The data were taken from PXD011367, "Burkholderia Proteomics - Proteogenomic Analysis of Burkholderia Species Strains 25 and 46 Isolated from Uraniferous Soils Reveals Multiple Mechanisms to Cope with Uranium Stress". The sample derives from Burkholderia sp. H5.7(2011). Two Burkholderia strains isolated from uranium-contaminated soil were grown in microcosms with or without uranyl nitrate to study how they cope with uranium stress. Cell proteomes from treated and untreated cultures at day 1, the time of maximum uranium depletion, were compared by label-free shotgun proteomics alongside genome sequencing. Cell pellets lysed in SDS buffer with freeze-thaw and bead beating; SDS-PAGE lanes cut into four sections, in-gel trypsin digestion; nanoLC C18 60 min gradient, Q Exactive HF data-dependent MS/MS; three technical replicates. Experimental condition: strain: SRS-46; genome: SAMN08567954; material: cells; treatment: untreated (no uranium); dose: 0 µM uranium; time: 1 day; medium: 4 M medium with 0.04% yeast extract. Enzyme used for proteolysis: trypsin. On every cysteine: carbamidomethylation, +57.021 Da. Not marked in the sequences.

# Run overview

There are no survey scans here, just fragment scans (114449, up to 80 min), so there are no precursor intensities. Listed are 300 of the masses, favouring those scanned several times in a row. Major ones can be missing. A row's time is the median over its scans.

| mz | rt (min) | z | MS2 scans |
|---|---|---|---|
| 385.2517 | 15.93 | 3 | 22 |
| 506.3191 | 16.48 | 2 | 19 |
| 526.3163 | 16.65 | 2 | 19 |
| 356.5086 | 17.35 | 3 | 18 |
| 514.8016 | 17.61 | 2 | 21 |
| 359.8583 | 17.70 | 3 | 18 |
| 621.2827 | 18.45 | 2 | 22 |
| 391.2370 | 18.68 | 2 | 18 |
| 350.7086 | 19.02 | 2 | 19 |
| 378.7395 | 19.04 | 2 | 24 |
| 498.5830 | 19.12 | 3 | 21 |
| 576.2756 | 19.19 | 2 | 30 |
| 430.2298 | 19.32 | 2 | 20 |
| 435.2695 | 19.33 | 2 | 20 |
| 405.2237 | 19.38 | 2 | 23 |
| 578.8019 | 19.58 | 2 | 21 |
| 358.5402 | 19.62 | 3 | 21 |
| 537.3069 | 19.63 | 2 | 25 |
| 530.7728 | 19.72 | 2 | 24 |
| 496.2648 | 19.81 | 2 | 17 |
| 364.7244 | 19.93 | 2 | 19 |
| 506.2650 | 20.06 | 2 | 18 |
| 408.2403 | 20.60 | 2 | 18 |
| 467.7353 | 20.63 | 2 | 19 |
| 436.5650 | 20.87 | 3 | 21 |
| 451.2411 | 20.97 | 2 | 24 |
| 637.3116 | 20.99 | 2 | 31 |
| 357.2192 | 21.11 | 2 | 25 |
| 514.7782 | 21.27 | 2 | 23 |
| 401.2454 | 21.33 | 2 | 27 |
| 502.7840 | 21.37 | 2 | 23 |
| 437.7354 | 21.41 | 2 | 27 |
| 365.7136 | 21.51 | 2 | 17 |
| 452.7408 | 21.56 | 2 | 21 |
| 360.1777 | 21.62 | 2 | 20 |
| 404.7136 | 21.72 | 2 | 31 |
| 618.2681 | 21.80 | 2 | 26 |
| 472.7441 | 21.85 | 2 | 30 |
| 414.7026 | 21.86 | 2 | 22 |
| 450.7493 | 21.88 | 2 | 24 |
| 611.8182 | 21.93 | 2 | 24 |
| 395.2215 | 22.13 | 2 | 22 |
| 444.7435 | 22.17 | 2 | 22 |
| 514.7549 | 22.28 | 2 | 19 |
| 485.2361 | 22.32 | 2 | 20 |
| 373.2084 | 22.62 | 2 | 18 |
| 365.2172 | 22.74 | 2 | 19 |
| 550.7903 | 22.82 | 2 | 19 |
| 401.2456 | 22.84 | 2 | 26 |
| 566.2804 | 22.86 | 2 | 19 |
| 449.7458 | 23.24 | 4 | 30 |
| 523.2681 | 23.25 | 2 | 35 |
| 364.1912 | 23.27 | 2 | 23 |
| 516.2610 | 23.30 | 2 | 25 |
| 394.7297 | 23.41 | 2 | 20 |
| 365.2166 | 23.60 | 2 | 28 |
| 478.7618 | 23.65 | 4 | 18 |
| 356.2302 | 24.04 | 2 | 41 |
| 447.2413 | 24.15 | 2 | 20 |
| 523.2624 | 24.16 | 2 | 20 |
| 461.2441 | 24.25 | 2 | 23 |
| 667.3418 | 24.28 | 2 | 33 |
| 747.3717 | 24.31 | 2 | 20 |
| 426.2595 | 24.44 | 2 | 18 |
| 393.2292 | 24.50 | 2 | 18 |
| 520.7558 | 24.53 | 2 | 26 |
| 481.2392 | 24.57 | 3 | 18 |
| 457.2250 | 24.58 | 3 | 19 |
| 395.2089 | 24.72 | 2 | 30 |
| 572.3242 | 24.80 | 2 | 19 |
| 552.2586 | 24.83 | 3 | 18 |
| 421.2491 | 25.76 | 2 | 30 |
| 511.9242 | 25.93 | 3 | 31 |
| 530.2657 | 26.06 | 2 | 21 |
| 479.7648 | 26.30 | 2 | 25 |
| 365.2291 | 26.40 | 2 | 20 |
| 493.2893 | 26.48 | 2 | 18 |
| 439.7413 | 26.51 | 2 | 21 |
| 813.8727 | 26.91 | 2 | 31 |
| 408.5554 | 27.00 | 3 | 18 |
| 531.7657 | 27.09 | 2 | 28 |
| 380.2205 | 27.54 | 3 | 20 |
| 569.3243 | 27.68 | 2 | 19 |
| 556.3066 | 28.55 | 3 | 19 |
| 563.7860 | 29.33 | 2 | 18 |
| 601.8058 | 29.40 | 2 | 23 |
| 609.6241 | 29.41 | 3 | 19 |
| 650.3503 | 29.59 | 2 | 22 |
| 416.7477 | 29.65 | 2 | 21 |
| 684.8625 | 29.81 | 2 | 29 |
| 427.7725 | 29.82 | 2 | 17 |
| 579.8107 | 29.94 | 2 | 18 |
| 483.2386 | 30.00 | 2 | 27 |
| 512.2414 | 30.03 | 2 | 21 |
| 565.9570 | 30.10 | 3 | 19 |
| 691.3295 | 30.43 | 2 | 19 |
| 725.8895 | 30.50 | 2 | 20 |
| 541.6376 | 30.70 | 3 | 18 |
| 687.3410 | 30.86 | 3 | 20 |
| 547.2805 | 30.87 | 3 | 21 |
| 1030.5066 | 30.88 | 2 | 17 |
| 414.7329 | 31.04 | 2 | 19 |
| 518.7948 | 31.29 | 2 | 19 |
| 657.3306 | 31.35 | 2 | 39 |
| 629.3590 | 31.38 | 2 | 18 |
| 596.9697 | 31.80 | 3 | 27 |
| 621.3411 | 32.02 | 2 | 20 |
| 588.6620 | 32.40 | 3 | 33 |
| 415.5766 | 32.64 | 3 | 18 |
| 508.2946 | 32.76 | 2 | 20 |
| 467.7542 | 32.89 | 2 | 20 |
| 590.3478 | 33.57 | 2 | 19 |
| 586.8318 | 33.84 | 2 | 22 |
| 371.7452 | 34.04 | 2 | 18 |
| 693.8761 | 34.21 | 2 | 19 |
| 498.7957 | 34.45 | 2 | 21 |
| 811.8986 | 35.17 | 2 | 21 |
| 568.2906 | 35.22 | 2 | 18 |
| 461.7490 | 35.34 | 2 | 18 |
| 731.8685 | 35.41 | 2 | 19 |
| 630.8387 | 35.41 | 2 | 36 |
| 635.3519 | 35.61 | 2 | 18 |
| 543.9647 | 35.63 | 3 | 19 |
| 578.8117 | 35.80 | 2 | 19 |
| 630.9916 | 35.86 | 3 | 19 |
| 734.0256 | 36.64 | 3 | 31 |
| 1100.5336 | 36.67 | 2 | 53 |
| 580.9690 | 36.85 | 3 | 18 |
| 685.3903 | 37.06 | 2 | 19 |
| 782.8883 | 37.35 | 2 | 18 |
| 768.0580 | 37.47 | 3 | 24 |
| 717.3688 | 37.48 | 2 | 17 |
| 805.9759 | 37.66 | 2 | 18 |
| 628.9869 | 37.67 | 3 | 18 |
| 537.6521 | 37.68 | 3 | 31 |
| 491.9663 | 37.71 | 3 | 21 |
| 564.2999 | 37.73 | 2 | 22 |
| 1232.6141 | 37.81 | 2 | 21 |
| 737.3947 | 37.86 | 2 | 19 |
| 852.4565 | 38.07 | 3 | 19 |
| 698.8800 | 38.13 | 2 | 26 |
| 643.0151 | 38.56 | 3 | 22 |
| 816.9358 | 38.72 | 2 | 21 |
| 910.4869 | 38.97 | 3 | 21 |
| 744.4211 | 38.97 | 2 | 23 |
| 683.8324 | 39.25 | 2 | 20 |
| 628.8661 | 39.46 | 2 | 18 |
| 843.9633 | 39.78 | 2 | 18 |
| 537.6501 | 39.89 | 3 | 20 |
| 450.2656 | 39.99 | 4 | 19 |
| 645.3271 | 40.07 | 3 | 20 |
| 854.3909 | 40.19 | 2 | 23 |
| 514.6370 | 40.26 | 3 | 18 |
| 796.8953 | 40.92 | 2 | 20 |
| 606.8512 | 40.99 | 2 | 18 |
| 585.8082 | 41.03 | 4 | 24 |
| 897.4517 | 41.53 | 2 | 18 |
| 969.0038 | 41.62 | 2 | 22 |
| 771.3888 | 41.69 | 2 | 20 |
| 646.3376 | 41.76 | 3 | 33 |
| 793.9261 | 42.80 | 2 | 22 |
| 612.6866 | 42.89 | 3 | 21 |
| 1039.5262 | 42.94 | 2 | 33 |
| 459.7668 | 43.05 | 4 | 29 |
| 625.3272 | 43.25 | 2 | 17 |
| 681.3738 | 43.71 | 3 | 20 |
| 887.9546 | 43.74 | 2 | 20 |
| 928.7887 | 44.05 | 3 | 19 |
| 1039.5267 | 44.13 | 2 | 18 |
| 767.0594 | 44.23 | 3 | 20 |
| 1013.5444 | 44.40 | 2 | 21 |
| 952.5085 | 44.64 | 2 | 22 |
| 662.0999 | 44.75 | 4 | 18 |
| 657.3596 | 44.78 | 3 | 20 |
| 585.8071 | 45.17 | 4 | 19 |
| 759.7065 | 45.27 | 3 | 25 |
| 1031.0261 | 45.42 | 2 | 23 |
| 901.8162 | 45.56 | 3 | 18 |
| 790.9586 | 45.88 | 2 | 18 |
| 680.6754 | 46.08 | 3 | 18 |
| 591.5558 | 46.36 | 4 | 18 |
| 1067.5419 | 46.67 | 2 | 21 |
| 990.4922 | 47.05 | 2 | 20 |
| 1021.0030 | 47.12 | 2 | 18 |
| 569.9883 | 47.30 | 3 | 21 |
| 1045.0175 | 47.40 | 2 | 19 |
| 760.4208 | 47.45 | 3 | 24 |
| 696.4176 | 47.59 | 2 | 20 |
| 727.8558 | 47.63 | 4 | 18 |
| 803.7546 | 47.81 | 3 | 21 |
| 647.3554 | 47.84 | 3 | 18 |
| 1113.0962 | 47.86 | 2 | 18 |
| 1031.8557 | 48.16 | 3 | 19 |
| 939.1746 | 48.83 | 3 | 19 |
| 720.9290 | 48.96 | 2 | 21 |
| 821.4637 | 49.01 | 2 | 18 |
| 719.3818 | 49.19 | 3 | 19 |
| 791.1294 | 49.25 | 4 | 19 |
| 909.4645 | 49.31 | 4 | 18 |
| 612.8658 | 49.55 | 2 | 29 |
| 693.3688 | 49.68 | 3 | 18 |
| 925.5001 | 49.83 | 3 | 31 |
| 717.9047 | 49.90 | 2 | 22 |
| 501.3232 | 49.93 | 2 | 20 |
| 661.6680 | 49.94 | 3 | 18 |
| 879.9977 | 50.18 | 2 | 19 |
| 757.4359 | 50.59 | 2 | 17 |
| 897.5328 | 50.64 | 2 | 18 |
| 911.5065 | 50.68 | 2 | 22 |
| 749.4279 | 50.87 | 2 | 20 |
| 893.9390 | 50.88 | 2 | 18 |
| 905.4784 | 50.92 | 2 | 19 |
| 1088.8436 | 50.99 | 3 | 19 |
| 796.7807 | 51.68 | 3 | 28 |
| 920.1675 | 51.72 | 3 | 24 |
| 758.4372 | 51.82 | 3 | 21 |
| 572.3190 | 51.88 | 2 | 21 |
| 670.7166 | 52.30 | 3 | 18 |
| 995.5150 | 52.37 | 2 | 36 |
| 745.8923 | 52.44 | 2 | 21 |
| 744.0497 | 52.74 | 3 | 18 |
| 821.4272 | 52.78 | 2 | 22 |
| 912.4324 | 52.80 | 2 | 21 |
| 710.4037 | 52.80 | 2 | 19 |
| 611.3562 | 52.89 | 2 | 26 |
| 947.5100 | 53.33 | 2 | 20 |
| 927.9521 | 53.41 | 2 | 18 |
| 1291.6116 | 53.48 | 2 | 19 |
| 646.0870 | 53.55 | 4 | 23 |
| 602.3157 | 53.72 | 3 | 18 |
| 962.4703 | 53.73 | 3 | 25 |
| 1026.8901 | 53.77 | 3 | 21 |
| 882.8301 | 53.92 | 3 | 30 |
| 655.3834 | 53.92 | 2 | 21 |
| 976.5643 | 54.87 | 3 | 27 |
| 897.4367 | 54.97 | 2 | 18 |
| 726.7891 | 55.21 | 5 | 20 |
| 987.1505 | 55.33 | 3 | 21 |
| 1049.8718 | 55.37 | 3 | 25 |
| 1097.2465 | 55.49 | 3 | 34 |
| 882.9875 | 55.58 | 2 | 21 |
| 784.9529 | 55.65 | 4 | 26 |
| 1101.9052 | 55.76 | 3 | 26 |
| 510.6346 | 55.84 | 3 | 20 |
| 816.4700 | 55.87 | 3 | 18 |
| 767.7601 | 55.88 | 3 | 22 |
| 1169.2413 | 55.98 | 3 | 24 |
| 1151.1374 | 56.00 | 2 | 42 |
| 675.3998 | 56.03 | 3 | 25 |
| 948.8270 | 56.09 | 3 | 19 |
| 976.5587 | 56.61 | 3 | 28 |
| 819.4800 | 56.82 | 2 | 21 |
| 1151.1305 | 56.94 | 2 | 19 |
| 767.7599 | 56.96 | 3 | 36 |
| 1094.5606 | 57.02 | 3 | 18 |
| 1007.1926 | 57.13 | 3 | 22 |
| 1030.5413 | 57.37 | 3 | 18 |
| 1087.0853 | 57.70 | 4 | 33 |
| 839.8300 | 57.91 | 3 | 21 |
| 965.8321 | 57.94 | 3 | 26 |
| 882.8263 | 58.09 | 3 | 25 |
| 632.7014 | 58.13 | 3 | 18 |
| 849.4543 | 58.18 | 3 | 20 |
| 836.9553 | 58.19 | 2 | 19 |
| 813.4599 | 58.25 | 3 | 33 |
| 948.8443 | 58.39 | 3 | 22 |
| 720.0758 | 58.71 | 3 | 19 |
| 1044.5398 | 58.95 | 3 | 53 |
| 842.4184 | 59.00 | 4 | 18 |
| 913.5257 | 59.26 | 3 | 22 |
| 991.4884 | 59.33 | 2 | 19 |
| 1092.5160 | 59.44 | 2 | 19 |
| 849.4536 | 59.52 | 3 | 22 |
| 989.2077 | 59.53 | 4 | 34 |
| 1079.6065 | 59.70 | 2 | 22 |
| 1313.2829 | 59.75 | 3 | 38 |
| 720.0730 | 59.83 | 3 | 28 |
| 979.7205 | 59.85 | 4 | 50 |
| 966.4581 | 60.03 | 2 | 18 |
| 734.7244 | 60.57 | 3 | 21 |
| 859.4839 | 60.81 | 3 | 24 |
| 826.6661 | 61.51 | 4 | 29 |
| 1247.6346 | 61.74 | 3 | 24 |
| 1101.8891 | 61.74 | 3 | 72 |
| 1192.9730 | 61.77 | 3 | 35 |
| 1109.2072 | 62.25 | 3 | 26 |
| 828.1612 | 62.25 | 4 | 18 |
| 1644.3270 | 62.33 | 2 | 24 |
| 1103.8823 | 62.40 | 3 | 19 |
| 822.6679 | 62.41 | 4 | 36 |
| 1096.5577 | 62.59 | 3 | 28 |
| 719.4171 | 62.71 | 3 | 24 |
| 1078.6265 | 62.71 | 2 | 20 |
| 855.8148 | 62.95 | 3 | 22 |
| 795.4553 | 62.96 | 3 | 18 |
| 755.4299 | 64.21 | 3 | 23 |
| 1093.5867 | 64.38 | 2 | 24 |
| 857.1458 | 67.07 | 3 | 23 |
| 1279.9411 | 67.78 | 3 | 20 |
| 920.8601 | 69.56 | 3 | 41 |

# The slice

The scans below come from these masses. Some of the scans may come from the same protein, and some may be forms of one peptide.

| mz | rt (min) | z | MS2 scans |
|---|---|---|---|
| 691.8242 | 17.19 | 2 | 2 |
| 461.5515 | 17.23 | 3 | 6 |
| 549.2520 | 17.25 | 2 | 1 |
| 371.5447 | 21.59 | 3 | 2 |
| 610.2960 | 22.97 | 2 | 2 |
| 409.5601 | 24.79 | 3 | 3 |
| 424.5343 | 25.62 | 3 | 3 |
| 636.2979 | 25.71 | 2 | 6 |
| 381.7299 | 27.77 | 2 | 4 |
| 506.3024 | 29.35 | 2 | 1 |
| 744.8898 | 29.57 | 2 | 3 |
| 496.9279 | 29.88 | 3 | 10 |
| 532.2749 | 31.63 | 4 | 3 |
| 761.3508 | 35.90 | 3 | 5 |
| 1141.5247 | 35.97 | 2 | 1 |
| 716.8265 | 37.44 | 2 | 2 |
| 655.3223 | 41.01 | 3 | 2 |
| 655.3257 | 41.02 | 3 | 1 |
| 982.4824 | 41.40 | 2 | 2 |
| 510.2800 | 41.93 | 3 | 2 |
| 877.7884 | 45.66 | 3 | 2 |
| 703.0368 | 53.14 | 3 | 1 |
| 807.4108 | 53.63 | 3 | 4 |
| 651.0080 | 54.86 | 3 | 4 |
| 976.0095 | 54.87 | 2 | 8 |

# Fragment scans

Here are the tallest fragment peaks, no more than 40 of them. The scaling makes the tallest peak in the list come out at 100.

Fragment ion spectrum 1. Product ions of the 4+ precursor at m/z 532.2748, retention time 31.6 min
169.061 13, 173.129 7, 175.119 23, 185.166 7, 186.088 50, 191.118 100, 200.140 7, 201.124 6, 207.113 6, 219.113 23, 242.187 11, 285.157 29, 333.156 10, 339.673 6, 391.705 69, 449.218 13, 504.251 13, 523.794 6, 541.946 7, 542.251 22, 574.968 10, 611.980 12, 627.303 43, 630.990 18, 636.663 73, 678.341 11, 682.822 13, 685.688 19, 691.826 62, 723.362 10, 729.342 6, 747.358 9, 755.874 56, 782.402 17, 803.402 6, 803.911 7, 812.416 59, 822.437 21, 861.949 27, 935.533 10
Candidates:
1) AFGQVLKEGLGEDHANRER - weak, 50%
2) AFGQVLKEGIGEDHANRER - weak, 50%
These differ only by I and L, which have the same mass.
Protein: Chaperone protein HtpG (htpG, A0AAW3MNB6, Burkholderia ubonensis)
Annotation (top candidate):
a2	191.118
y17(3+)	636.663
y6(2+)	391.705
y12(2+)	691.826
y14(2+)	812.416
y13(2+)	755.874
int(GQ)	186.088
y11(2+)	627.303
int(GQV)	285.157
y15(2+)	861.949
b2	219.113
y1	175.119
y9(2+)	542.251
y18(3+)	685.688
y6	782.402
y13(3+)	504.251
y7(2+)	449.218
y12-H2O(2+)	682.822
int(LK)	242.187
y15(3+)	574.968
int(FGQ)	333.156
y13-NH3(2+)	747.358
y14(3+)	541.946

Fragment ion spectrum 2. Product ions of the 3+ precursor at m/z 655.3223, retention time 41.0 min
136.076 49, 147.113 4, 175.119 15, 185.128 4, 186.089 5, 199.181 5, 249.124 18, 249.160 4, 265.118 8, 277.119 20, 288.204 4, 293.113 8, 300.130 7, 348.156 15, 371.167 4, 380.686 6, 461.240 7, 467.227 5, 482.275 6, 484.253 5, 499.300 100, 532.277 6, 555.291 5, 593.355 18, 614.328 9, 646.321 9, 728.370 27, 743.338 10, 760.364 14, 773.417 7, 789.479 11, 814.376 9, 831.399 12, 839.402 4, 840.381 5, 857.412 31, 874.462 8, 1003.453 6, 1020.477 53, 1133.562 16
Candidates:
1) FEALANNALYENDPNLR - very strong, 99%
Protein: Chaperone protein HtpG (htpG, A0AAW3MNB6, Burkholderia ubonensis)
Annotation:
y4	499.300
y8	1020.477
immonium Y	136.076
y7	857.412
y6	728.370
b2	277.119
a2	249.124
y9	1133.562
b3	348.156
y1	175.119
b7	760.364
b8	831.399
b7-NH3	743.338
b6	646.321
b8-NH3	814.376
y5	614.328
int(YE)	293.113
int(YE-CO)	265.118
b4	461.240
int(ANN)	300.130
y4-NH3	482.275
y8-NH3	1003.453
b5	532.277
int(AN)	186.089
y7-NH3	840.381
y2	288.204
int(AL)	185.128
y7-H2O	839.402
int(ANNA)	371.167

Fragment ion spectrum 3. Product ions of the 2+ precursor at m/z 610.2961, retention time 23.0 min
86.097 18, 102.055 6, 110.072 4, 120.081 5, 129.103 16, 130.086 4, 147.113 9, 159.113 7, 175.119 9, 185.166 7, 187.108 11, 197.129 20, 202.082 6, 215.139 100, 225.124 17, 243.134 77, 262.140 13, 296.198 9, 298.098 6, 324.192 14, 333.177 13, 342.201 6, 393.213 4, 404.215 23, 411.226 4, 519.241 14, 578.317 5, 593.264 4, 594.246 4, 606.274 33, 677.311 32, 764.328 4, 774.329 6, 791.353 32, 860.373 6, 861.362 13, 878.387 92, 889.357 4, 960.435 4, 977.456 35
Candidates:
1) ELVSNASDAADK - very strong, 99%
Protein: Chaperone protein HtpG (htpG, A0AAW3MNB6, Burkholderia ubonensis)
Annotation:
a2	215.139
y9	878.387
b2	243.134
y10	977.456
y6	606.274
y7	677.311
y8	791.353
y4	404.215
immonium L/I	86.097
b2-H2O	225.124
y1-H2O	129.103
y5	519.241
b3-H2O	324.192
y3	333.177
y2	262.140
y9-NH3	861.362
int(VS)	187.108
y1	147.113
int(VS-CO)	159.113
b3	342.201
int(SN)	202.082
y9-H2O	860.373
a1	102.055
y8-NH3	774.329
y1-NH3	130.086
b4-H2O	411.226
y10-NH3	960.435

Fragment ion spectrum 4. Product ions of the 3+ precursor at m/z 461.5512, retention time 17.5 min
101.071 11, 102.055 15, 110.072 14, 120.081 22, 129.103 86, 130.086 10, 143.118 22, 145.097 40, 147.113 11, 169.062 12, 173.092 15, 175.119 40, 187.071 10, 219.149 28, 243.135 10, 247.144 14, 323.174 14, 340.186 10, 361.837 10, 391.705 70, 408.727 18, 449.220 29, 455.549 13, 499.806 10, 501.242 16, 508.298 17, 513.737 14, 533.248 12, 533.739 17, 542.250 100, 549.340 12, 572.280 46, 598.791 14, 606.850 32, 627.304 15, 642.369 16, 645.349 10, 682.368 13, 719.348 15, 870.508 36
Candidates:
1) EGLGEDHANRER - weak, 50%
2) EGIGEDHANRER - weak, 50%
These differ only by I and L, which have the same mass.
Protein: Chaperone protein HtpG (htpG, A0AAW3MNB6, Burkholderia ubonensis)
Annotation (top candidate):
y9(2+)	542.250
y6(2+)	391.705
y1	175.119
y7(2+)	449.220
y9-NH3(2+)	533.739
a1	102.055
y11(2+)	627.304
y5(2+)	323.174
y8(2+)	513.737
y10(2+)	598.791
immonium H	110.072
p-H2O(3+)	455.549
b2-H2O	169.062
y9-H2O(2+)	533.248
y5	645.349
b2	187.071
y9(3+)	361.837

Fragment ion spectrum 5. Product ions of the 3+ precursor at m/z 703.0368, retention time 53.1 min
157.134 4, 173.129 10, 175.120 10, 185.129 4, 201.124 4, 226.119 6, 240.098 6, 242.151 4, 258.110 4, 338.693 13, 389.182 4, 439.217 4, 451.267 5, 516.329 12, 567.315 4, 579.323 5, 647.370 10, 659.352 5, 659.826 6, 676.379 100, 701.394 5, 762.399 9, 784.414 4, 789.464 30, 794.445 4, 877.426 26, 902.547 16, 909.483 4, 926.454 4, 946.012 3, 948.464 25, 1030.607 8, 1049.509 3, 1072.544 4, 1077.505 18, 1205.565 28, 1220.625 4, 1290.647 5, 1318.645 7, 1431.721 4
Candidates:
1) RVFIMDDAEQLLPQYLR - very strong, 99%
Protein: Chaperone protein HtpG (htpG, A0AAW3MNB6, Burkholderia ubonensis)
Annotation:
y5	676.379
y6	789.464
b10	1205.565
b7	877.426
b8	948.464
b9	1077.505
y7	902.547
y5(2+)	338.693
b4	516.329
b5	647.370
y1	175.120
b6	762.399
y8	1030.607
b11	1318.645
b11(2+)	659.826
int(PQ)	226.119
int(EQ-H2O)	240.098
y3	451.267
y4	579.323
a11	1290.647
y5-NH3	659.352
int(QL)	242.151
b7(2+)	439.217
int(EQ)	258.110
int(PQY)	389.182
b12	1431.721
a9	1049.509

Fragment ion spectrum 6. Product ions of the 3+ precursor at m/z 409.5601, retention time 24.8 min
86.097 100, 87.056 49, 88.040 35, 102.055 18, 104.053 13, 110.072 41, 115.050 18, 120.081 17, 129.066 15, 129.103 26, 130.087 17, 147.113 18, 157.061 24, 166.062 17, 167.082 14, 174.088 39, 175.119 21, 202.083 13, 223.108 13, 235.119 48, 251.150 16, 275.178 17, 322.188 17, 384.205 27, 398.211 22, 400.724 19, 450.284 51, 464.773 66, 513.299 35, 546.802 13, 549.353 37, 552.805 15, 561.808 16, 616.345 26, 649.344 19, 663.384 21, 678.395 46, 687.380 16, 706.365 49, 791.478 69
Candidates:
1) NSPHLEVFRK - very strong, 99%
Protein: Chaperone protein HtpG (htpG, A0AAW3MNB6, Burkholderia ubonensis)
Annotation:
immonium L/I	86.097
y6	791.478
y7(2+)	464.773
y3	450.284
a1	87.056
int(PH)	235.119
y5	678.395
immonium H	110.072
a2	174.088
y4	549.353
y8(2+)	513.299
y1-H2O	129.103
y1	147.113
immonium E	102.055
y1-NH3	130.087
immonium F	120.081
y4(2+)	275.178
int(HL)	251.150
b2	202.083

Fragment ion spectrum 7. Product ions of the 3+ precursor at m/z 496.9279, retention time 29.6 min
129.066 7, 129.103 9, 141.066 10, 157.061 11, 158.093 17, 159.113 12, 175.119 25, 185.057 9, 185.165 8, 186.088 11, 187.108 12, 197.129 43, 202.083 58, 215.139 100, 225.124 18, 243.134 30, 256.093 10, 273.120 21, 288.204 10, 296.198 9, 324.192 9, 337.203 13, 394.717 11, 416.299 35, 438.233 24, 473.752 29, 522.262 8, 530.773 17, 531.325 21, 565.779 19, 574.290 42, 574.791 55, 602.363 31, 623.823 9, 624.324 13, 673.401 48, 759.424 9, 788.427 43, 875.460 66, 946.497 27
Against scan 3, this peptide measures about 269.18 Da heavier. Recurring here: that scan's b2. Shifted by that mass: scan 3's y1 to 416.299 (y3 here), y2 to 531.325 (y4 here), y3 to 602.363 (y5 here), y4 to 673.401 (y6 here), y5 to 788.427 (y7 here).
Candidates:
1) ELVSNASDAADKLR - very strong, 99%
Protein: Chaperone protein HtpG (htpG, A0AAW3MNB6, Burkholderia ubonensis)
Annotation:
a2	215.139
y8	875.460
int(SN)	202.083
y11(2+) isotope	574.791
y6	673.401
y7	788.427
y11(2+)	574.290
y3	416.299
y5	602.363
b2	243.134
y9(2+)	473.752
y9	946.497
y1	175.119
y8(2+)	438.233
int(SNA)	273.120
y4	531.325
y11-NH3(2+)	565.779
b2-H2O	225.124
y10(2+)	530.773
y1-NH3	158.093
y6(2+)	337.203
y12(2+) isotope	624.324
int(VS)	187.108
int(VS-CO)	159.113
y7(2+)	394.717
int(NA)	186.088
y2	288.204
b3-H2O	324.192
y12(2+)	623.823
y10-NH3(2+)	522.262

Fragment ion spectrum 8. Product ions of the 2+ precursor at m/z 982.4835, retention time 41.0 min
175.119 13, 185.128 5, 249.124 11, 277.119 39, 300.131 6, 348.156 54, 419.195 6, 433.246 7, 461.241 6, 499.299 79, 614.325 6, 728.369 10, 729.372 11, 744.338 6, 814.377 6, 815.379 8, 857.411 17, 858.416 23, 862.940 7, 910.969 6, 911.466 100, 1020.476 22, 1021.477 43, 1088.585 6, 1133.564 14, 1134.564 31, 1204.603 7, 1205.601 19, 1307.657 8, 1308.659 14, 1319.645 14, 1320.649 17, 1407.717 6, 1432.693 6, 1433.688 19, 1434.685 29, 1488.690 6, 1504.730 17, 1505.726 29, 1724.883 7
The same neutral mass as scan 2, at another charge and at about the same time. The peaks in common include that scan's b4, y1, y4, y5, y6, y7, y8 and y9.
Candidates:
1) FEALANNALYENDPNLR - very strong, 99%
Protein: Chaperone protein HtpG (htpG, A0AAW3MNB6, Burkholderia ubonensis)
Annotation:
y4	499.299
b3	348.156
b2	277.119
y8	1020.476
y7	857.411
y9	1133.564
y1	175.119
a2	249.124
y6	728.369
y10	1204.603
a4	433.246
b4	461.241
int(ANN)	300.131
y5	614.325
y12	1432.693
b8-NH3	814.377

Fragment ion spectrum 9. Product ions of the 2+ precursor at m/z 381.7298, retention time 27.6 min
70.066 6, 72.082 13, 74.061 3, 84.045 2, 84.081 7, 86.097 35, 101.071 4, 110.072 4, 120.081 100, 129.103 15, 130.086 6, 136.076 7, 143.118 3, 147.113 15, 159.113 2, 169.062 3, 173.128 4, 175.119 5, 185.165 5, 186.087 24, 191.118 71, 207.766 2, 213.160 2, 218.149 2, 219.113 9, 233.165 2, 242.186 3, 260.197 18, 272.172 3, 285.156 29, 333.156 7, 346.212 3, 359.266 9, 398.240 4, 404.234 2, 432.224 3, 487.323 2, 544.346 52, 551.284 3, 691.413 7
Candidates:
1) AFGQVLK - strong, 95%
Protein: Chaperone protein HtpG (htpG, A0AAW3MNB6, Burkholderia ubonensis)
Annotation:
immonium F	120.081
a2	191.118
y5	544.346
immonium L/I	86.097
int(GQV)	285.156
int(GQ)	186.087
y2	260.197
y1	147.113
y1-H2O	129.103
immonium V	72.082
y3	359.266
b2	219.113
immonium K-NH3	84.081
y6	691.413
int(FGQ)	333.156
y1-NH3	130.086
int(VL-CO)	185.165
int(GQVL)	398.240
immonium Q	101.071
y6(2+)	346.212
int(FGQV)	432.224
y2-H2O	242.186
immonium Q-NH3	84.045
y4	487.323
int(VL)	213.160

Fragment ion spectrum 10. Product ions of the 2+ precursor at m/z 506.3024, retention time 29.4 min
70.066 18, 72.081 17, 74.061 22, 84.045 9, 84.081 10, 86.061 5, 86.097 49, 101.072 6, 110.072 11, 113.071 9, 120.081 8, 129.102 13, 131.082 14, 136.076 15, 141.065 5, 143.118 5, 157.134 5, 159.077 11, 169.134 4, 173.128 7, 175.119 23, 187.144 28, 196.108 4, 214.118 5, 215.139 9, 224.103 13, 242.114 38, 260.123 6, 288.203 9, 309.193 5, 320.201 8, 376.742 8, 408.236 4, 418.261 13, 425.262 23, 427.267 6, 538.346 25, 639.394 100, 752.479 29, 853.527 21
Candidates:
1) GTTITLHLR - very strong, 99%
Protein: Chaperone protein HtpG (htpG, A0AAW3MNB6, Burkholderia ubonensis)
Annotation:
y5	639.394
immonium L/I	86.097
b3-H2O	242.114
y6	752.479
int(TI-CO)	187.144
y4	538.346
y3	425.262
y1	175.119
immonium T	74.061
y7	853.527
a2	131.082
y7-H2O(2+)	418.261
b2	159.077
immonium H	110.072
y2	288.203
int(TI)	215.139
y6(2+)	376.742
y5(2+)	320.201
y7(2+)	427.267
b3	260.123
b2-H2O	141.065
y3-NH3	408.236

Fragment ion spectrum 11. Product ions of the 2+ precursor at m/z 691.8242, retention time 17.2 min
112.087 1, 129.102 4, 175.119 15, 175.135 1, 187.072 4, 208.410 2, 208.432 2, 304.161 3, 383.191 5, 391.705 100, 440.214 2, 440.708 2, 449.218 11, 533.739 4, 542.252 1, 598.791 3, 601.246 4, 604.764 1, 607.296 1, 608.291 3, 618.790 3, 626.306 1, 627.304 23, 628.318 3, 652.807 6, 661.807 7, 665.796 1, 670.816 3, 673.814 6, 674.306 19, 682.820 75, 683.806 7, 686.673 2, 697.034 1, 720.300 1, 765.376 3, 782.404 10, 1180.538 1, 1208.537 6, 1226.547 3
Candidates:
1) EGLGEDHANRER - weak, 50%
2) EGIGEDHANRER - weak, 50%
These differ only by I and L, which have the same mass.
Protein: Chaperone protein HtpG (htpG, A0AAW3MNB6, Burkholderia ubonensis)
Annotation (top candidate):
y6(2+)	391.705
p-H2O(2+)	682.820
y11(2+)	627.304
y1	175.119
y7(2+)	449.218
y6	782.404
b11	1208.537
y6-NH3(2+)	383.191
b6	601.246
y9-NH3(2+)	533.739
b2	187.072
y11-NH3(2+)	618.790
y5-NH3	628.318
y10(2+)	598.791
y6-NH3	765.376
y2	304.161
y7-NH3(2+)	440.708
y7-H2O(2+)	440.214
immonium R-NH3	112.087
b7-H2O	720.300
b11(2+)	604.764
a11	1180.538
y9(2+)	542.252

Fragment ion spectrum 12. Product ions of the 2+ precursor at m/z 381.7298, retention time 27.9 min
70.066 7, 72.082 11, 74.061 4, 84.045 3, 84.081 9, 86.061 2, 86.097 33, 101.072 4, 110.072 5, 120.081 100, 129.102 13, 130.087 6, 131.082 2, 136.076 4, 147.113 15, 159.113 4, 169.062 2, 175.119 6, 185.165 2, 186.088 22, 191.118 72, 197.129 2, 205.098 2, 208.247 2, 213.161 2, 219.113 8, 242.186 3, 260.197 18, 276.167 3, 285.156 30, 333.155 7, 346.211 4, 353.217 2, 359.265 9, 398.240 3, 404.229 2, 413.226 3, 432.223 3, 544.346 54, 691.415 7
Same precursor as scan 9 and at about the same time. The peaks in common include that scan's b2, y1, y2, y3, y5, y6 and y6(2+).
Candidates:
1) AFGQVLK - moderate, 80%
Protein: Chaperone protein HtpG (htpG, A0AAW3MNB6, Burkholderia ubonensis), if the peptide is right
Annotation:
immonium F	120.081
a2	191.118
y5	544.346
immonium L/I	86.097
int(GQV)	285.156
int(GQ)	186.088
y2	260.197
y1	147.113
y1-H2O	129.102
immonium V	72.082
immonium K-NH3	84.081
y3	359.265
b2	219.113
y6	691.415
int(FGQ)	333.155
y1-NH3	130.087
immonium Q	101.072
y6(2+)	346.211
int(FGQV)	432.223
int(GQVL)	398.240
y2-H2O	242.186
immonium Q-NH3	84.045
int(VL)	213.161
int(FG)	205.098
int(VL-CO)	185.165

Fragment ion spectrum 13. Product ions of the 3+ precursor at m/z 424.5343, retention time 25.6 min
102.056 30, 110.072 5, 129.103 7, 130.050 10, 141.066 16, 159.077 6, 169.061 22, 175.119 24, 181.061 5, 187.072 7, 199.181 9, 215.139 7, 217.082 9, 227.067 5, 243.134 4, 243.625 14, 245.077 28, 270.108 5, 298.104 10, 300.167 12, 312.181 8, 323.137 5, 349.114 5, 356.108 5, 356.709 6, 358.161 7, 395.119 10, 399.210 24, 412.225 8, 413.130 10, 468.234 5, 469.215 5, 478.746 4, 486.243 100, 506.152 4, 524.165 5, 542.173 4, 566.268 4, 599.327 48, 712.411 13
Candidates:
1) EGEDELLSSHR - very strong, 99%
Protein: a variant or close relative of Chaperone protein HtpG (htpG, A0AAW3MNB6, Burkholderia ubonensis)
Annotation:
y4	486.243
y5	599.327
a1	102.056
int(ED)	245.077
y1	175.119
y3	399.210
b2-H2O	169.061
y4(2+)	243.625
y6	712.411
y5(2+)	300.167
b4-H2O	413.130
b3-H2O	298.104
int(ED-CO)	217.082
y7-H2O(2+)	412.225
y2	312.181
int(DEL)	358.161
b2	187.072
int(EL-CO)	215.139
a2	159.077
y6(2+)	356.709
int(ED-H2O)	227.067
y4-NH3	469.215
y4-H2O	468.234
immonium H	110.072
b5-H2O	542.173
int(EL)	243.134
y8(2+)	478.746

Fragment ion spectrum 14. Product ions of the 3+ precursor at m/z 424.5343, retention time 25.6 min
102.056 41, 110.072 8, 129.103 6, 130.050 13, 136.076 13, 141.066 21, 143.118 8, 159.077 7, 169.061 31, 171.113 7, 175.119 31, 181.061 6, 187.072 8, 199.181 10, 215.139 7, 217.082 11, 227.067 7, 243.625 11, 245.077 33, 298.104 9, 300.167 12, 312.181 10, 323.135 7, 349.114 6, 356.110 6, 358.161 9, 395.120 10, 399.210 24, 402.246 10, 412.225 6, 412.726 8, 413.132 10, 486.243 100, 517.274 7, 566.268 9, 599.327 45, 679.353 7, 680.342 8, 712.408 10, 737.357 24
Same precursor as scan 13 and at about the same time. Shared peaks include that scan's y1, y2, y3, y4, y4(2+), y5, y5(2+) and y6.
Candidates:
1) EGEDELLSSHR - very strong, 99%
Protein: a variant or close relative of Chaperone protein HtpG (htpG, A0AAW3MNB6, Burkholderia ubonensis)
Annotation:
y4	486.243
y5	599.327
a1	102.056
int(ED)	245.077
b2-H2O	169.061
y1	175.119
y3	399.210
y5(2+)	300.167
int(ED-CO)	217.082
y4(2+)	243.625
b4-H2O	413.132
y2	312.181
y6	712.408
b3-H2O	298.104
int(DEL)	358.161
b2	187.072
immonium H	110.072
int(ED-H2O)	227.067
a2	159.077
y7-H2O(2+)	412.225

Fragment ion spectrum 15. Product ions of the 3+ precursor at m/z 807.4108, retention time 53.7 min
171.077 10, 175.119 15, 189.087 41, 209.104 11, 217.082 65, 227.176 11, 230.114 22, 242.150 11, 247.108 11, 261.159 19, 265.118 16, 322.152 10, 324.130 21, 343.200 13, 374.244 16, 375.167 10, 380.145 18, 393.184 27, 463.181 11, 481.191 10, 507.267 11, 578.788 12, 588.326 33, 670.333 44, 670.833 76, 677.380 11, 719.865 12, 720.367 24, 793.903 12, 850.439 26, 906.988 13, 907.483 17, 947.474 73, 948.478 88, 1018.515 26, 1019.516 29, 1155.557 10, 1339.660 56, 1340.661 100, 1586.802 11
Candidates:
1) SEYTQLLFVPSHAPFDLWNR - very strong, 99%
Protein: Chaperone protein HtpG (htpG, A0AAW3MNB6, Burkholderia ubonensis)
Annotation:
y7 isotope	948.478
y7	947.474
b2	217.082
y11	1339.660
y11(2+)	670.333
a2	189.087
y4	588.326
y8 isotope	1019.516
y8	1018.515
b15-H2O(2+)	850.439
int(TQ)	230.114
int(LF)	261.159
b3	380.145
int(LLF)	374.244
int(YT)	265.118
y1	175.119
int(TQL)	343.200
y12(2+)	719.865
int(LL)	227.176
int(YT-H2O)	247.108
int(QL)	242.150
int(HA)	209.104
b4-H2O	463.181
int(PSH)	322.152
b4	481.191
y9	1155.557

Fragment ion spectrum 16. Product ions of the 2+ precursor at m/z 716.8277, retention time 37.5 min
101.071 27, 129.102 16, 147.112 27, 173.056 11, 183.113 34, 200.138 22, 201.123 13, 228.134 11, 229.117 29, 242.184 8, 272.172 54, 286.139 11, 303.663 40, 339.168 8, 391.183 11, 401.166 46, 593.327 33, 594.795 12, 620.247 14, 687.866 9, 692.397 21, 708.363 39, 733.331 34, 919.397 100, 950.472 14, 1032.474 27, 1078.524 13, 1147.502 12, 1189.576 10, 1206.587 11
Candidates:
1) GDLDLGELNDDEK - very strong, 99%
Protein: Chaperone protein HtpG (htpG, A0AAW3MNB6, Burkholderia ubonensis)
Annotation:
y8	919.397
b4	401.166
y6	733.331
int(DL)	229.117
y1	147.112
y9	1032.474
int(LN-CO)	200.138
y1-H2O	129.102
y5	620.247
int(DL-CO)	201.123
y10	1147.502
b3	286.139
y3	391.183
int(LN)	228.134
b2	173.056

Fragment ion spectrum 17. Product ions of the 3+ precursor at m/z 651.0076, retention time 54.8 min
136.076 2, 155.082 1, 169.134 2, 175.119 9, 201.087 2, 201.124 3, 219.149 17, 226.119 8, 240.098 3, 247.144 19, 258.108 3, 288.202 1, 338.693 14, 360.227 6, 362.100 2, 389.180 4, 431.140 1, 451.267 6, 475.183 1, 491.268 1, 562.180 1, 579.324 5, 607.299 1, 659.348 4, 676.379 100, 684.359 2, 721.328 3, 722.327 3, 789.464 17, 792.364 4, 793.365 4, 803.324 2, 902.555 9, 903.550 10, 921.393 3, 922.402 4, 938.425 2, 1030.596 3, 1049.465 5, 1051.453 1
Compared with scan 5, the neutral mass is about 156.09 Da lighter. Recurring here: scan 5's y1, y3, y4, y5, y5(2+), y6, y7 and y8. Moved by the same mass: that scan's b7 to 721.328 (b6 here), b8 to 792.364 (b7 here), b10 to 1049.465 (b9 here).
Candidates:
1) VFIMDDAEQLLPQYLR - very strong, 99%
Protein: Chaperone protein HtpG (htpG, A0AAW3MNB6, Burkholderia ubonensis)
Annotation:
y5	676.379
b2	247.144
y6	789.464
a2	219.149
y5(2+)	338.693
y7 isotope	903.550
y7	902.555
y1	175.119
int(PQ)	226.119
y3	451.267
b3	360.227
y4	579.324
b9	1049.465
b7	792.364
int(PQY)	389.180
y5-NH3	659.348
y8	1030.596
b8	921.393
int(EQ-H2O)	240.098
b6	721.328
int(EQ)	258.108
int(MDD)	362.100
immonium Y	136.076
int(AE)	201.087
int(DDAE)	431.140
int(IMDD)	475.183
b4	491.268
y2	288.202

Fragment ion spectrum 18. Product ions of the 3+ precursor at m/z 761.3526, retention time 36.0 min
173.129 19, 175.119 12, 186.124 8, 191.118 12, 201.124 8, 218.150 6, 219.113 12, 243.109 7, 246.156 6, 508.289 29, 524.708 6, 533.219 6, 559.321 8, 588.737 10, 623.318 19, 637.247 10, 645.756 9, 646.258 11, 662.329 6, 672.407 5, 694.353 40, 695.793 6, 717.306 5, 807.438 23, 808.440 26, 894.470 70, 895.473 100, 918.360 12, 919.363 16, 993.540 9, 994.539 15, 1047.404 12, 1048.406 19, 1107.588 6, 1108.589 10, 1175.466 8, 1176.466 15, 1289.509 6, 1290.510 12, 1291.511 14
Candidates:
1) FASTHGDTDEQDVALADYVAR selected as M+1 - strong, 85%
Protein: Chaperone protein HtpG (htpG, A0AAW3MNB6, Burkholderia ubonensis)
Annotation:
y6	694.353
y4	508.289
y7 isotope	808.440
y7	807.438
y5	623.318
b2	219.113
a2	191.118
y1	175.119
y2	246.156

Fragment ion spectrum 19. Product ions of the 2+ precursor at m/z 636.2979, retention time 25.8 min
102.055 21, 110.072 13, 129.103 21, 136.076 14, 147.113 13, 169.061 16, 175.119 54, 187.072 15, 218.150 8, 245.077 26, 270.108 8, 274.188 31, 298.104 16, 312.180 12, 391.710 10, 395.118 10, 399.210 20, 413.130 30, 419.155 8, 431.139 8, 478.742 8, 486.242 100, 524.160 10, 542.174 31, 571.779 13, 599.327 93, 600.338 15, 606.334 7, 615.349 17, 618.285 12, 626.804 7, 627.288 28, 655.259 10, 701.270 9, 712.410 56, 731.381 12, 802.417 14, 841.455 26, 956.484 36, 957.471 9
Same neutral mass as scan 13, at another charge and at about the same time. The peaks in common include scan 13's b2, y1, y2, y3, y4, y5, y6 and y8(2+).
Candidates:
1) EGEDELLSSHR - very strong, 99%
Protein: a variant or close relative of Chaperone protein HtpG (htpG, A0AAW3MNB6, Burkholderia ubonensis)
Annotation:
y4	486.242
y5	599.327
y6	712.410
y1	175.119
y8	956.484
b5-H2O	542.174
b4-H2O	413.130
p-H2O(2+)	627.288
int(ED)	245.077
y7	841.455
a1	102.055
y3	399.210
b3-H2O	298.104
b2-H2O	169.061
b2	187.072
immonium H	110.072
y10(2+)	571.779
y2	312.180
b6-H2O	655.259
b4	431.139
y8(2+)	478.742

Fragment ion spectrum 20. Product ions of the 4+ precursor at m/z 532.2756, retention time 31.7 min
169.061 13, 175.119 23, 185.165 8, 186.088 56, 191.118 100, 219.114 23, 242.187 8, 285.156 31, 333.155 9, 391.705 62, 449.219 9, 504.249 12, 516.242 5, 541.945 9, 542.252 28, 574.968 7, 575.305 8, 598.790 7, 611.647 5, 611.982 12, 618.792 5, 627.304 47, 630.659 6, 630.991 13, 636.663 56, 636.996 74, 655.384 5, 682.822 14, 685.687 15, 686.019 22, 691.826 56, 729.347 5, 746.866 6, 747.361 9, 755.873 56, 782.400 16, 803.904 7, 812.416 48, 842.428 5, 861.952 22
Candidates:
1) AFGQVLKEGLGEDHANRER - weak, 50%
2) AFGQVLKEGIGEDHANRER - weak, 50%
These differ only by I and L, which have the same mass.
Protein: Chaperone protein HtpG (htpG, A0AAW3MNB6, Burkholderia ubonensis)
Annotation (top candidate):
a2	191.118
y17(3+) isotope	636.996
y6(2+)	391.705
y13(2+)	755.873
y12(2+)	691.826
int(GQ)	186.088
y17(3+)	636.663
y14(2+)	812.416
y11(2+)	627.304
int(GQV)	285.156
y9(2+)	542.252
y1	175.119
b2	219.114
y18(3+) isotope	686.019
y15(2+)	861.952
y6	782.400
y18(3+)	685.687
y12-H2O(2+)	682.822
y13(3+)	504.249
int(FGQ)	333.155
y14(3+)	541.945
y7(2+)	449.219
y13-NH3(2+)	747.361
y15(3+) isotope	575.305
int(LK)	242.187
y14-NH3(2+)	803.904
y10(2+)	598.790
y15(3+)	574.968
y13-H2O(2+)	746.866
y11-NH3(2+)	618.792

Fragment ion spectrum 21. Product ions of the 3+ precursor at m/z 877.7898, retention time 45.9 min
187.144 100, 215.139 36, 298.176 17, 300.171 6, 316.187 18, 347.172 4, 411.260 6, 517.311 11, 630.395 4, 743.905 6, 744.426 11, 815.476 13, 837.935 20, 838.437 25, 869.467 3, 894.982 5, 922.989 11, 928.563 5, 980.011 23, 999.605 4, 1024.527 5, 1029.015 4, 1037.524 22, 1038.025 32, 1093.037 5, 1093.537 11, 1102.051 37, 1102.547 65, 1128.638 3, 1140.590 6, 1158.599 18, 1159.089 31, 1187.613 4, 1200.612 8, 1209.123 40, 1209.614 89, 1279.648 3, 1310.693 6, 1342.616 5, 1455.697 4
Candidates:
1) TITIEDNGIGMSRDEAIANLGTIAR - very strong, 99%
Protein: a variant or close relative of Chaperone protein HtpG (htpG, A0AAW3MNB6, Burkholderia ubonensis)
Annotation:
a2	187.144
y21(2+) isotope	1102.547
y23(2+)	1209.123
y21(2+)	1102.051
b2	215.139
y20(2+) isotope	1038.025
y16(2+) isotope	838.437
y19(2+)	980.011
y20(2+)	1037.524
y16(2+)	837.935
b3	316.187
b3-H2O	298.176
y8	815.476
y18(2+)	922.989
y21-NH3(2+)	1093.537
y5	517.311
b4-H2O	411.260
y14(2+)	743.905
y21-H2O(2+)	1093.037
y9	928.563
y10	999.605
y20-NH3(2+)	1029.015
y6	630.395
y11	1128.638

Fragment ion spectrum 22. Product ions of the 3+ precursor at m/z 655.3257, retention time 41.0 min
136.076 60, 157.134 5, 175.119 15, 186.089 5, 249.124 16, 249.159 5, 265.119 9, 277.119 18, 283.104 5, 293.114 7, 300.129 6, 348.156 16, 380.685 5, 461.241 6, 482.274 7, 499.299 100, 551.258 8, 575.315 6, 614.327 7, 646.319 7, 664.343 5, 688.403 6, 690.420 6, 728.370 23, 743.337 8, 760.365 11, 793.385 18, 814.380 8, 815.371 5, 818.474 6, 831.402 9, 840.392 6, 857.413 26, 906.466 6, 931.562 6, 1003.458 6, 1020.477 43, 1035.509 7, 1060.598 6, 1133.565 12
The same neutral mass as scan 8, at another charge and at about the same time. Recurring here: that scan's b4, y1, y4, y5, y6, y7, y8 and y9.
Candidates:
1) FEALANNALYENDPNLR - very strong, 99%
Protein: Chaperone protein HtpG (htpG, A0AAW3MNB6, Burkholderia ubonensis)
Annotation:
y4	499.299
immonium Y	136.076
y8	1020.477
y7	857.413
y6	728.370
b2	277.119
a2	249.124
b3	348.156
y1	175.119
y9	1133.565
b7	760.365
b8	831.402
int(YE-CO)	265.119
b7-NH3	743.337
b8-NH3	814.380
y4-NH3	482.274
int(YE)	293.114
b6	646.319
y5	614.327
y8-NH3	1003.458
b4	461.241
y7-NH3	840.392
int(ANN)	300.129
int(AN)	186.089

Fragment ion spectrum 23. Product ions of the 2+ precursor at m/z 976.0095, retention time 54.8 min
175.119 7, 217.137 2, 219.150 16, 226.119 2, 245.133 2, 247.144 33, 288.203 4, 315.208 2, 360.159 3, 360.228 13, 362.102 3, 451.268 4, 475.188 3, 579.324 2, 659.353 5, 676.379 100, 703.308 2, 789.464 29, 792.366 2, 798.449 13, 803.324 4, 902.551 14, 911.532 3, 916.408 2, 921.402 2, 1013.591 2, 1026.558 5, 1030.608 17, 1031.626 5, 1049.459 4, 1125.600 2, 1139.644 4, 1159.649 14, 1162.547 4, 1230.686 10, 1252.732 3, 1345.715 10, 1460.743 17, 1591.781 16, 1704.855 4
The same neutral mass as scan 17, at another charge and at about the same time. The peaks in common include scan 17's y1, y2, y3, y4, y5, y6, y7 and y8.
Candidates:
1) VFIMDDAEQLLPQYLR - very strong, 99%
Protein: Chaperone protein HtpG (htpG, A0AAW3MNB6, Burkholderia ubonensis)
Annotation:
y5	676.379
b2	247.144
y6	789.464
y12	1460.743
y8	1030.608
a2	219.150
y13	1591.781
y7	902.551
y9	1159.649
b3	360.228
y10	1230.686
y11	1345.715
y1	175.119
y5-NH3	659.353
b9	1049.459
y3	451.268
b10	1162.547
y2	288.203
y14	1704.855
int(MDD)	362.102
int(IMDD)	475.188
int(IMD)	360.159
b7	792.366
int(IM-CO)	217.137
b8	921.402
y4	579.324
int(IM)	245.133
int(PQ)	226.119
b6-H2O	703.308

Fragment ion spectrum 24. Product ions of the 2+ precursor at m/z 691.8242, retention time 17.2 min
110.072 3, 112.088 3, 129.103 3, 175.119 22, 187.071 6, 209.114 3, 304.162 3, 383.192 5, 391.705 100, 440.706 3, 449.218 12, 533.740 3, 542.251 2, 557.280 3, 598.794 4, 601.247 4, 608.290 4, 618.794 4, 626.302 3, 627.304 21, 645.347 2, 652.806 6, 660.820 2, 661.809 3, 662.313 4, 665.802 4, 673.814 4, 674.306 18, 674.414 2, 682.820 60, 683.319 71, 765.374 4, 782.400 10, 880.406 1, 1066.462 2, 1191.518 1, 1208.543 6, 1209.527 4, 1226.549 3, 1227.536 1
Candidates:
1) EGLGEDHANRER - weak, 50%
2) EGIGEDHANRER - weak, 50%
These differ only by I and L, which have the same mass.
Protein: Chaperone protein HtpG (htpG, A0AAW3MNB6, Burkholderia ubonensis)
Annotation (top candidate):
y6(2+)	391.705
p-H2O(2+) isotope	683.319
p-H2O(2+)	682.820
y1	175.119
y11(2+)	627.304
y7(2+)	449.218
y6	782.400
b2	187.071
y6-NH3(2+)	383.192
y6-NH3	765.374
y10(2+)	598.794
b6	601.247
y11-NH3(2+)	618.794
y9-NH3(2+)	533.740
y7-NH3(2+)	440.706
y2	304.162
immonium R-NH3	112.088
y4-NH3	557.280
immonium H	110.072
y5	645.347
y9-NH3	1066.462
y9(2+)	542.251
y7-NH3	880.406

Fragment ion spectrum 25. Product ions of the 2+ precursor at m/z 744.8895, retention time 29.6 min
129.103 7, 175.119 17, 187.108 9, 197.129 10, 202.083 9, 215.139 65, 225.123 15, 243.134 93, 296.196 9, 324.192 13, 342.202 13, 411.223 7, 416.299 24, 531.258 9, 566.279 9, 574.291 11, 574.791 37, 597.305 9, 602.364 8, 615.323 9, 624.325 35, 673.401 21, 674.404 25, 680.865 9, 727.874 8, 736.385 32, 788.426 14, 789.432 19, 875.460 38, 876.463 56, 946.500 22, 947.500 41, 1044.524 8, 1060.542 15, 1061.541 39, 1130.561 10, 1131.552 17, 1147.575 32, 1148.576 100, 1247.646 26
The same neutral mass as scan 7, at another charge and at about the same time. The peaks in common include that scan's y1, y3, y5, y6, y7, y8, y9 and y11(2+).
Candidates:
1) ELVSNASDAADKLR - very strong, 99%
Protein: Chaperone protein HtpG (htpG, A0AAW3MNB6, Burkholderia ubonensis)
Annotation:
b2	243.134
a2	215.139
y8	875.460
y11	1147.575
y3	416.299
y9	946.500
y6	673.401
y1	175.119
b2-H2O	225.123
y10	1060.542
y7	788.426
b3	342.202
b3-H2O	324.192
y11(2+)	574.291
int(SN)	202.083
int(VS)	187.108
y5	602.364
b4-H2O	411.223

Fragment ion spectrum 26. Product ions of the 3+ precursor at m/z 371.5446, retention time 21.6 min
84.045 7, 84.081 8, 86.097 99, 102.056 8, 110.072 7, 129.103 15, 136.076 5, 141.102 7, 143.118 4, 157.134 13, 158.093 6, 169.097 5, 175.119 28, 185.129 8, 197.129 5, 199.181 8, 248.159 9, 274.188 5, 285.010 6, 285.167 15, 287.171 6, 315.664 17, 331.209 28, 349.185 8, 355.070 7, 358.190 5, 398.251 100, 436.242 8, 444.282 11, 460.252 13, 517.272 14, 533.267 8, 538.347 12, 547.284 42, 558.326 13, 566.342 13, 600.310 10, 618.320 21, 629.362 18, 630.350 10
Candidates:
1) RAGLPASEGVR - very strong, 99%
Protein: Chaperone protein HtpG (htpG, A0AAW3MNB6, Burkholderia ubonensis)
Annotation:
b4	398.251
immonium L/I	86.097
y5	547.284
y1	175.119
y3	331.209
y6	618.320
b3	285.167
b6	566.342
y4	460.252
a6	538.347
y6-H2O	600.310
b5(2+)	248.159
immonium E	102.056
y7-H2O(2+)	349.185
int(PA-CO)	141.102
immonium E-H2O	84.045
y1-NH3	158.093
int(PA)	169.097
y2	274.188
y7(2+)	358.190

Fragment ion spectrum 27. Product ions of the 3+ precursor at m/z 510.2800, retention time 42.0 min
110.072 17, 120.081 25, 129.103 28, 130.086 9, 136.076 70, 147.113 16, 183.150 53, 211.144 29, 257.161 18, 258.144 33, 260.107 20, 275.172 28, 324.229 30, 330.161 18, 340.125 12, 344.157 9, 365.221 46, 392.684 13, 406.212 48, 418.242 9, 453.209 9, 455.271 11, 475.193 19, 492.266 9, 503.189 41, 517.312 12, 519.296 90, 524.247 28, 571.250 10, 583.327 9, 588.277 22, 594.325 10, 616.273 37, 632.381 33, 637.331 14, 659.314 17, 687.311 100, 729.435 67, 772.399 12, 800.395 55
Candidates:
1) YSDHIALPILMQK - very strong, 99%
Protein: a variant or close relative of Chaperone protein HtpG (htpG, A0AAW3MNB6, Burkholderia ubonensis)
Annotation:
b6	687.311
y4	519.296
immonium Y	136.076
y6	729.435
b7	800.395
int(LP-CO)	183.150
y3	406.212
y6(2+)	365.221
b4	503.189
b5	616.273
y2-NH3	258.144
y5	632.381
int(LPI)	324.229
int(LP)	211.144
y1-H2O	129.103
y2	275.172
a5	588.277
int(MQ)	260.107
a4	475.193
y2-H2O	257.161
a6	659.314
immonium H	110.072
y1	147.113
int(SDH)	340.125
a7	772.399
int(PILM)	455.271
int(SDHI)	453.209
b6(2+)	344.157
int(PILMQ)	583.327
y1-NH3	130.086

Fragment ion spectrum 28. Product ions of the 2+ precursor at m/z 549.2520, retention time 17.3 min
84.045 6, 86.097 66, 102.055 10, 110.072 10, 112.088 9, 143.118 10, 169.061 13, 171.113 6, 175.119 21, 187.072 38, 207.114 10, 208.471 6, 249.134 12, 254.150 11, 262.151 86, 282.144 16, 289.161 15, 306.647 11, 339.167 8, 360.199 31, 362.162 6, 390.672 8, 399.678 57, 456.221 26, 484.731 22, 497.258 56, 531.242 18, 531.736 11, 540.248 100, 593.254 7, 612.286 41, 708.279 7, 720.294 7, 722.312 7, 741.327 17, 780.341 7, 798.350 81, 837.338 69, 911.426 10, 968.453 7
Candidates:
1) EGLGEDHANR - weak, 50%
2) EGIGEDHANR - weak, 50%
These differ only by I and L, which have the same mass.
Protein: Chaperone protein HtpG (htpG, A0AAW3MNB6, Burkholderia ubonensis)
Annotation (top candidate):
p-H2O(2+)	540.248
y7	798.350
immonium L/I	86.097
y7(2+)	399.678
y4	497.258
y5	612.286
b2	187.072
y3	360.199
y8(2+)	456.221
y9(2+)	484.731
y1	175.119
y6	741.327
b3-H2O	282.144
y2	289.161
b2-H2O	169.061
y5(2+)	306.647
y8	911.426
int(GL-CO)	143.118
a1	102.055
immonium H	110.072
immonium R-NH3	112.088
b4-H2O	339.167
y7-H2O(2+)	390.672
y7-H2O	780.341
b7-H2O	720.294
y9	968.453
int(GL)	171.113
immonium E-H2O	84.045
y6-H2O(2+)	362.162

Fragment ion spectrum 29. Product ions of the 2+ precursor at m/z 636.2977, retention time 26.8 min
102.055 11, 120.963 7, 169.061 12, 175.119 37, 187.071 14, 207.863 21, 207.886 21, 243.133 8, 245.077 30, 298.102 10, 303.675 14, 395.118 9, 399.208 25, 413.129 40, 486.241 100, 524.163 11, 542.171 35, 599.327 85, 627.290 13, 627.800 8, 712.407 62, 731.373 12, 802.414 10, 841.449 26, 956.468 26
Same neutral mass as scan 13, in a different charge state. The peaks in common include that scan's b2, y1, y3, y4, y5 and y6.
Candidates:
1) EGEDELLSSHR - very strong, 99%
Protein: a variant or close relative of Chaperone protein HtpG (htpG, A0AAW3MNB6, Burkholderia ubonensis)
Annotation:
y4	486.241
y5	599.327
y6	712.407
b4-H2O	413.129
y1	175.119
b5-H2O	542.171
int(ED)	245.077
y7	841.449
y8	956.468
y3	399.208
b2	187.071
p-H2O(2+)	627.290
b2-H2O	169.061
a1	102.055
b3-H2O	298.102
int(EL)	243.133

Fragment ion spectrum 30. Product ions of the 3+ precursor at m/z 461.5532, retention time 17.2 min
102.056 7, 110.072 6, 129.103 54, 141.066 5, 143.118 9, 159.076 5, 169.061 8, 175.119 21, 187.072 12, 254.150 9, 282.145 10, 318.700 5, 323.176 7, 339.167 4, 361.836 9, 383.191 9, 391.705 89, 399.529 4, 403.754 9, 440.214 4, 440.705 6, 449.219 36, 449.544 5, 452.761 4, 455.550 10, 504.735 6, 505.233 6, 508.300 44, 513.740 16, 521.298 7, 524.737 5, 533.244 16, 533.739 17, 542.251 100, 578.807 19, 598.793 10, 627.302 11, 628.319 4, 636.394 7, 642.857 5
Candidates:
1) EGLGEDHANRER - weak, 50%
2) EGIGEDHANRER - weak, 50%
These differ only by I and L, which have the same mass.
Protein: Chaperone protein HtpG (htpG, A0AAW3MNB6, Burkholderia ubonensis)
Annotation (top candidate):
y9(2+)	542.251
y6(2+)	391.705
y7(2+)	449.219
y1	175.119
y9-NH3(2+)	533.739
y8(2+)	513.740
y9-H2O(2+)	533.244
b2	187.072
y11(2+)	627.302
y10(2+)	598.793
b3-H2O	282.145
p-H2O(3+)	455.550
y6-NH3(2+)	383.191
y9(3+)	361.836
b2-H2O	169.061
a1	102.056
y5(2+)	323.176
immonium H	110.072
y7-NH3(2+)	440.705
y8-H2O(2+) isotope	505.233
y8-H2O(2+)	504.735
a2	159.076
y5-NH3	628.319
y7-H2O(2+)	440.214
y10(3+)	399.529
b4-H2O	339.167

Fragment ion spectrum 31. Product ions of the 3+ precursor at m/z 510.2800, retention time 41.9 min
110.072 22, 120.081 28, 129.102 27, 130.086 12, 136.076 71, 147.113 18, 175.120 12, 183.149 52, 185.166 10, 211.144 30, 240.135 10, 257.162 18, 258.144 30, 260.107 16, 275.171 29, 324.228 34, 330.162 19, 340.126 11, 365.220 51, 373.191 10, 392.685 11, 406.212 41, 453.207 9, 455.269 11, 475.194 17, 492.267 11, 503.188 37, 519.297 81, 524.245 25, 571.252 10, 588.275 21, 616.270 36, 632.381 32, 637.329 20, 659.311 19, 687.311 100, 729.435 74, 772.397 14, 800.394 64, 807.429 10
The same precursor as scan 27 and at about the same time. Shared peaks include that scan's b7, y1, y2, y3, y4, y5, y6 and y6(2+).
Candidates:
1) YSDHIALPILMQK - very strong, 99%
Protein: a variant or close relative of Chaperone protein HtpG (htpG, A0AAW3MNB6, Burkholderia ubonensis)
Annotation:
b6	687.311
y4	519.297
y6	729.435
immonium Y	136.076
b7	800.394
int(LP-CO)	183.149
y6(2+)	365.220
y3	406.212
b4	503.188
b5	616.270
int(LPI)	324.228
y5	632.381
y2-NH3	258.144
int(LP)	211.144
y2	275.171
y1-H2O	129.102
immonium H	110.072
a5	588.275
a6	659.311
y1	147.113
y2-H2O	257.162
a4	475.194
int(MQ)	260.107
a7	772.397
y1-NH3	130.086
int(SDH)	340.126
int(PILM)	455.269
int(LMQ)	373.191
int(SDHI)	453.207

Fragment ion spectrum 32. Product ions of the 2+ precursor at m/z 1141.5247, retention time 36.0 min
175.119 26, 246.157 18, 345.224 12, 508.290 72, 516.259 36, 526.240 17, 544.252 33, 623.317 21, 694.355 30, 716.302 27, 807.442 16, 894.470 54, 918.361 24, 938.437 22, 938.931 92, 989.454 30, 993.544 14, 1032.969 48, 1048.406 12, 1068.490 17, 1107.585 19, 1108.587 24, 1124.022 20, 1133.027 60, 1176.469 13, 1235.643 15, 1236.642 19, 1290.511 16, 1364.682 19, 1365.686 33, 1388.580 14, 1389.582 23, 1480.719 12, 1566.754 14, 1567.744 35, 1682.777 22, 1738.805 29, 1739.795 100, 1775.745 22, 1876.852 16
Candidates:
1) FASTHGDTDEQ[+0.9840]DVALADYVAR - moderate, 80%
2) FASTHGDTDEQDVALADYVAR selected as M+1 - very weak, 10%
The 1 Da shift has two readings: isotope or deamidation.
Protein: Chaperone protein HtpG (htpG, A0AAW3MNB6, Burkholderia ubonensis)
Annotation (top candidate):
y4	508.290
a5	516.259
b5	544.252
y6	694.355
y16	1738.805
b7	716.302
y1	175.119
y17(2+)	938.437
y5	623.317
y2	246.157
b5-H2O	526.240
y7	807.442
y14	1566.754
y3	345.224

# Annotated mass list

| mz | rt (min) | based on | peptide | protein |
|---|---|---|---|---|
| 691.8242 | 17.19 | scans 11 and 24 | EGLGEDHANRER (I or L uncertain) | htpG |
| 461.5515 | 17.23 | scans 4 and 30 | EGLGEDHANRER (I or L uncertain) | htpG |
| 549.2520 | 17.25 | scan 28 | EGLGEDHANR (I or L uncertain) | htpG |
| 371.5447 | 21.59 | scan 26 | RAGLPASEGVR | htpG |
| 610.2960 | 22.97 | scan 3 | ELVSNASDAADK | htpG |
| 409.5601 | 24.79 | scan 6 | NSPHLEVFRK | htpG |
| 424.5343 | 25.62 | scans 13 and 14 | EGEDELLSSHR | a variant or close relative of htpG |
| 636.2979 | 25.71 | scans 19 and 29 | EGEDELLSSHR | a variant or close relative of htpG |
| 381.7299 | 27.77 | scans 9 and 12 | AFGQVLK | htpG |
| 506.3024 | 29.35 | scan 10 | GTTITLHLR | htpG |
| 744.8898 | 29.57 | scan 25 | ELVSNASDAADKLR | htpG |
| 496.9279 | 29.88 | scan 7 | ELVSNASDAADKLR | htpG |
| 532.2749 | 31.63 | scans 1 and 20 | AFGQVLKEGLGEDHANRER (I or L uncertain) | htpG |
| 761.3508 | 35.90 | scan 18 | FASTHGDTDEQDVALADYVAR selected as M+1 | htpG |
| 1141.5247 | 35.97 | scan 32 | FASTHGDTDEQ[+0.9840]DVALADYVAR (uncertain) | htpG |
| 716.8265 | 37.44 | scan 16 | GDLDLGELNDDEK | htpG |
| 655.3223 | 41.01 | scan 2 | FEALANNALYENDPNLR | htpG |
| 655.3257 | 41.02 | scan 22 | FEALANNALYENDPNLR | htpG |
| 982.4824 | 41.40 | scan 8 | FEALANNALYENDPNLR | htpG |
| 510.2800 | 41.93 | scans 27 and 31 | YSDHIALPILMQK | a variant or close relative of htpG |
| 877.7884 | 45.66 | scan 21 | TITIEDNGIGMSRDEAIANLGTIAR | a variant or close relative of htpG |
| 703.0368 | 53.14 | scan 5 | RVFIMDDAEQLLPQYLR | htpG |
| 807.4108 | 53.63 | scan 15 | SEYTQLLFVPSHAPFDLWNR | htpG |
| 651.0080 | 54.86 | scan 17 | VFIMDDAEQLLPQYLR | htpG |
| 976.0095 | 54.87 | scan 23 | VFIMDDAEQLLPQYLR | htpG |

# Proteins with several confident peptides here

- Scans 1, 2, 3, 4, 5, 6, 7, 8, 9, 10, 11, 13, 14, 15, 16, 17, 18, 19, 20, 21, 22, 23, 24, 25, 26, 27, 28, 29, 30, 31 and 32: 18 peptides of Chaperone protein HtpG (htpG, A0AAW3MNB6, Burkholderia ubonensis) or of its close relatives. Scan 12 may belong here too.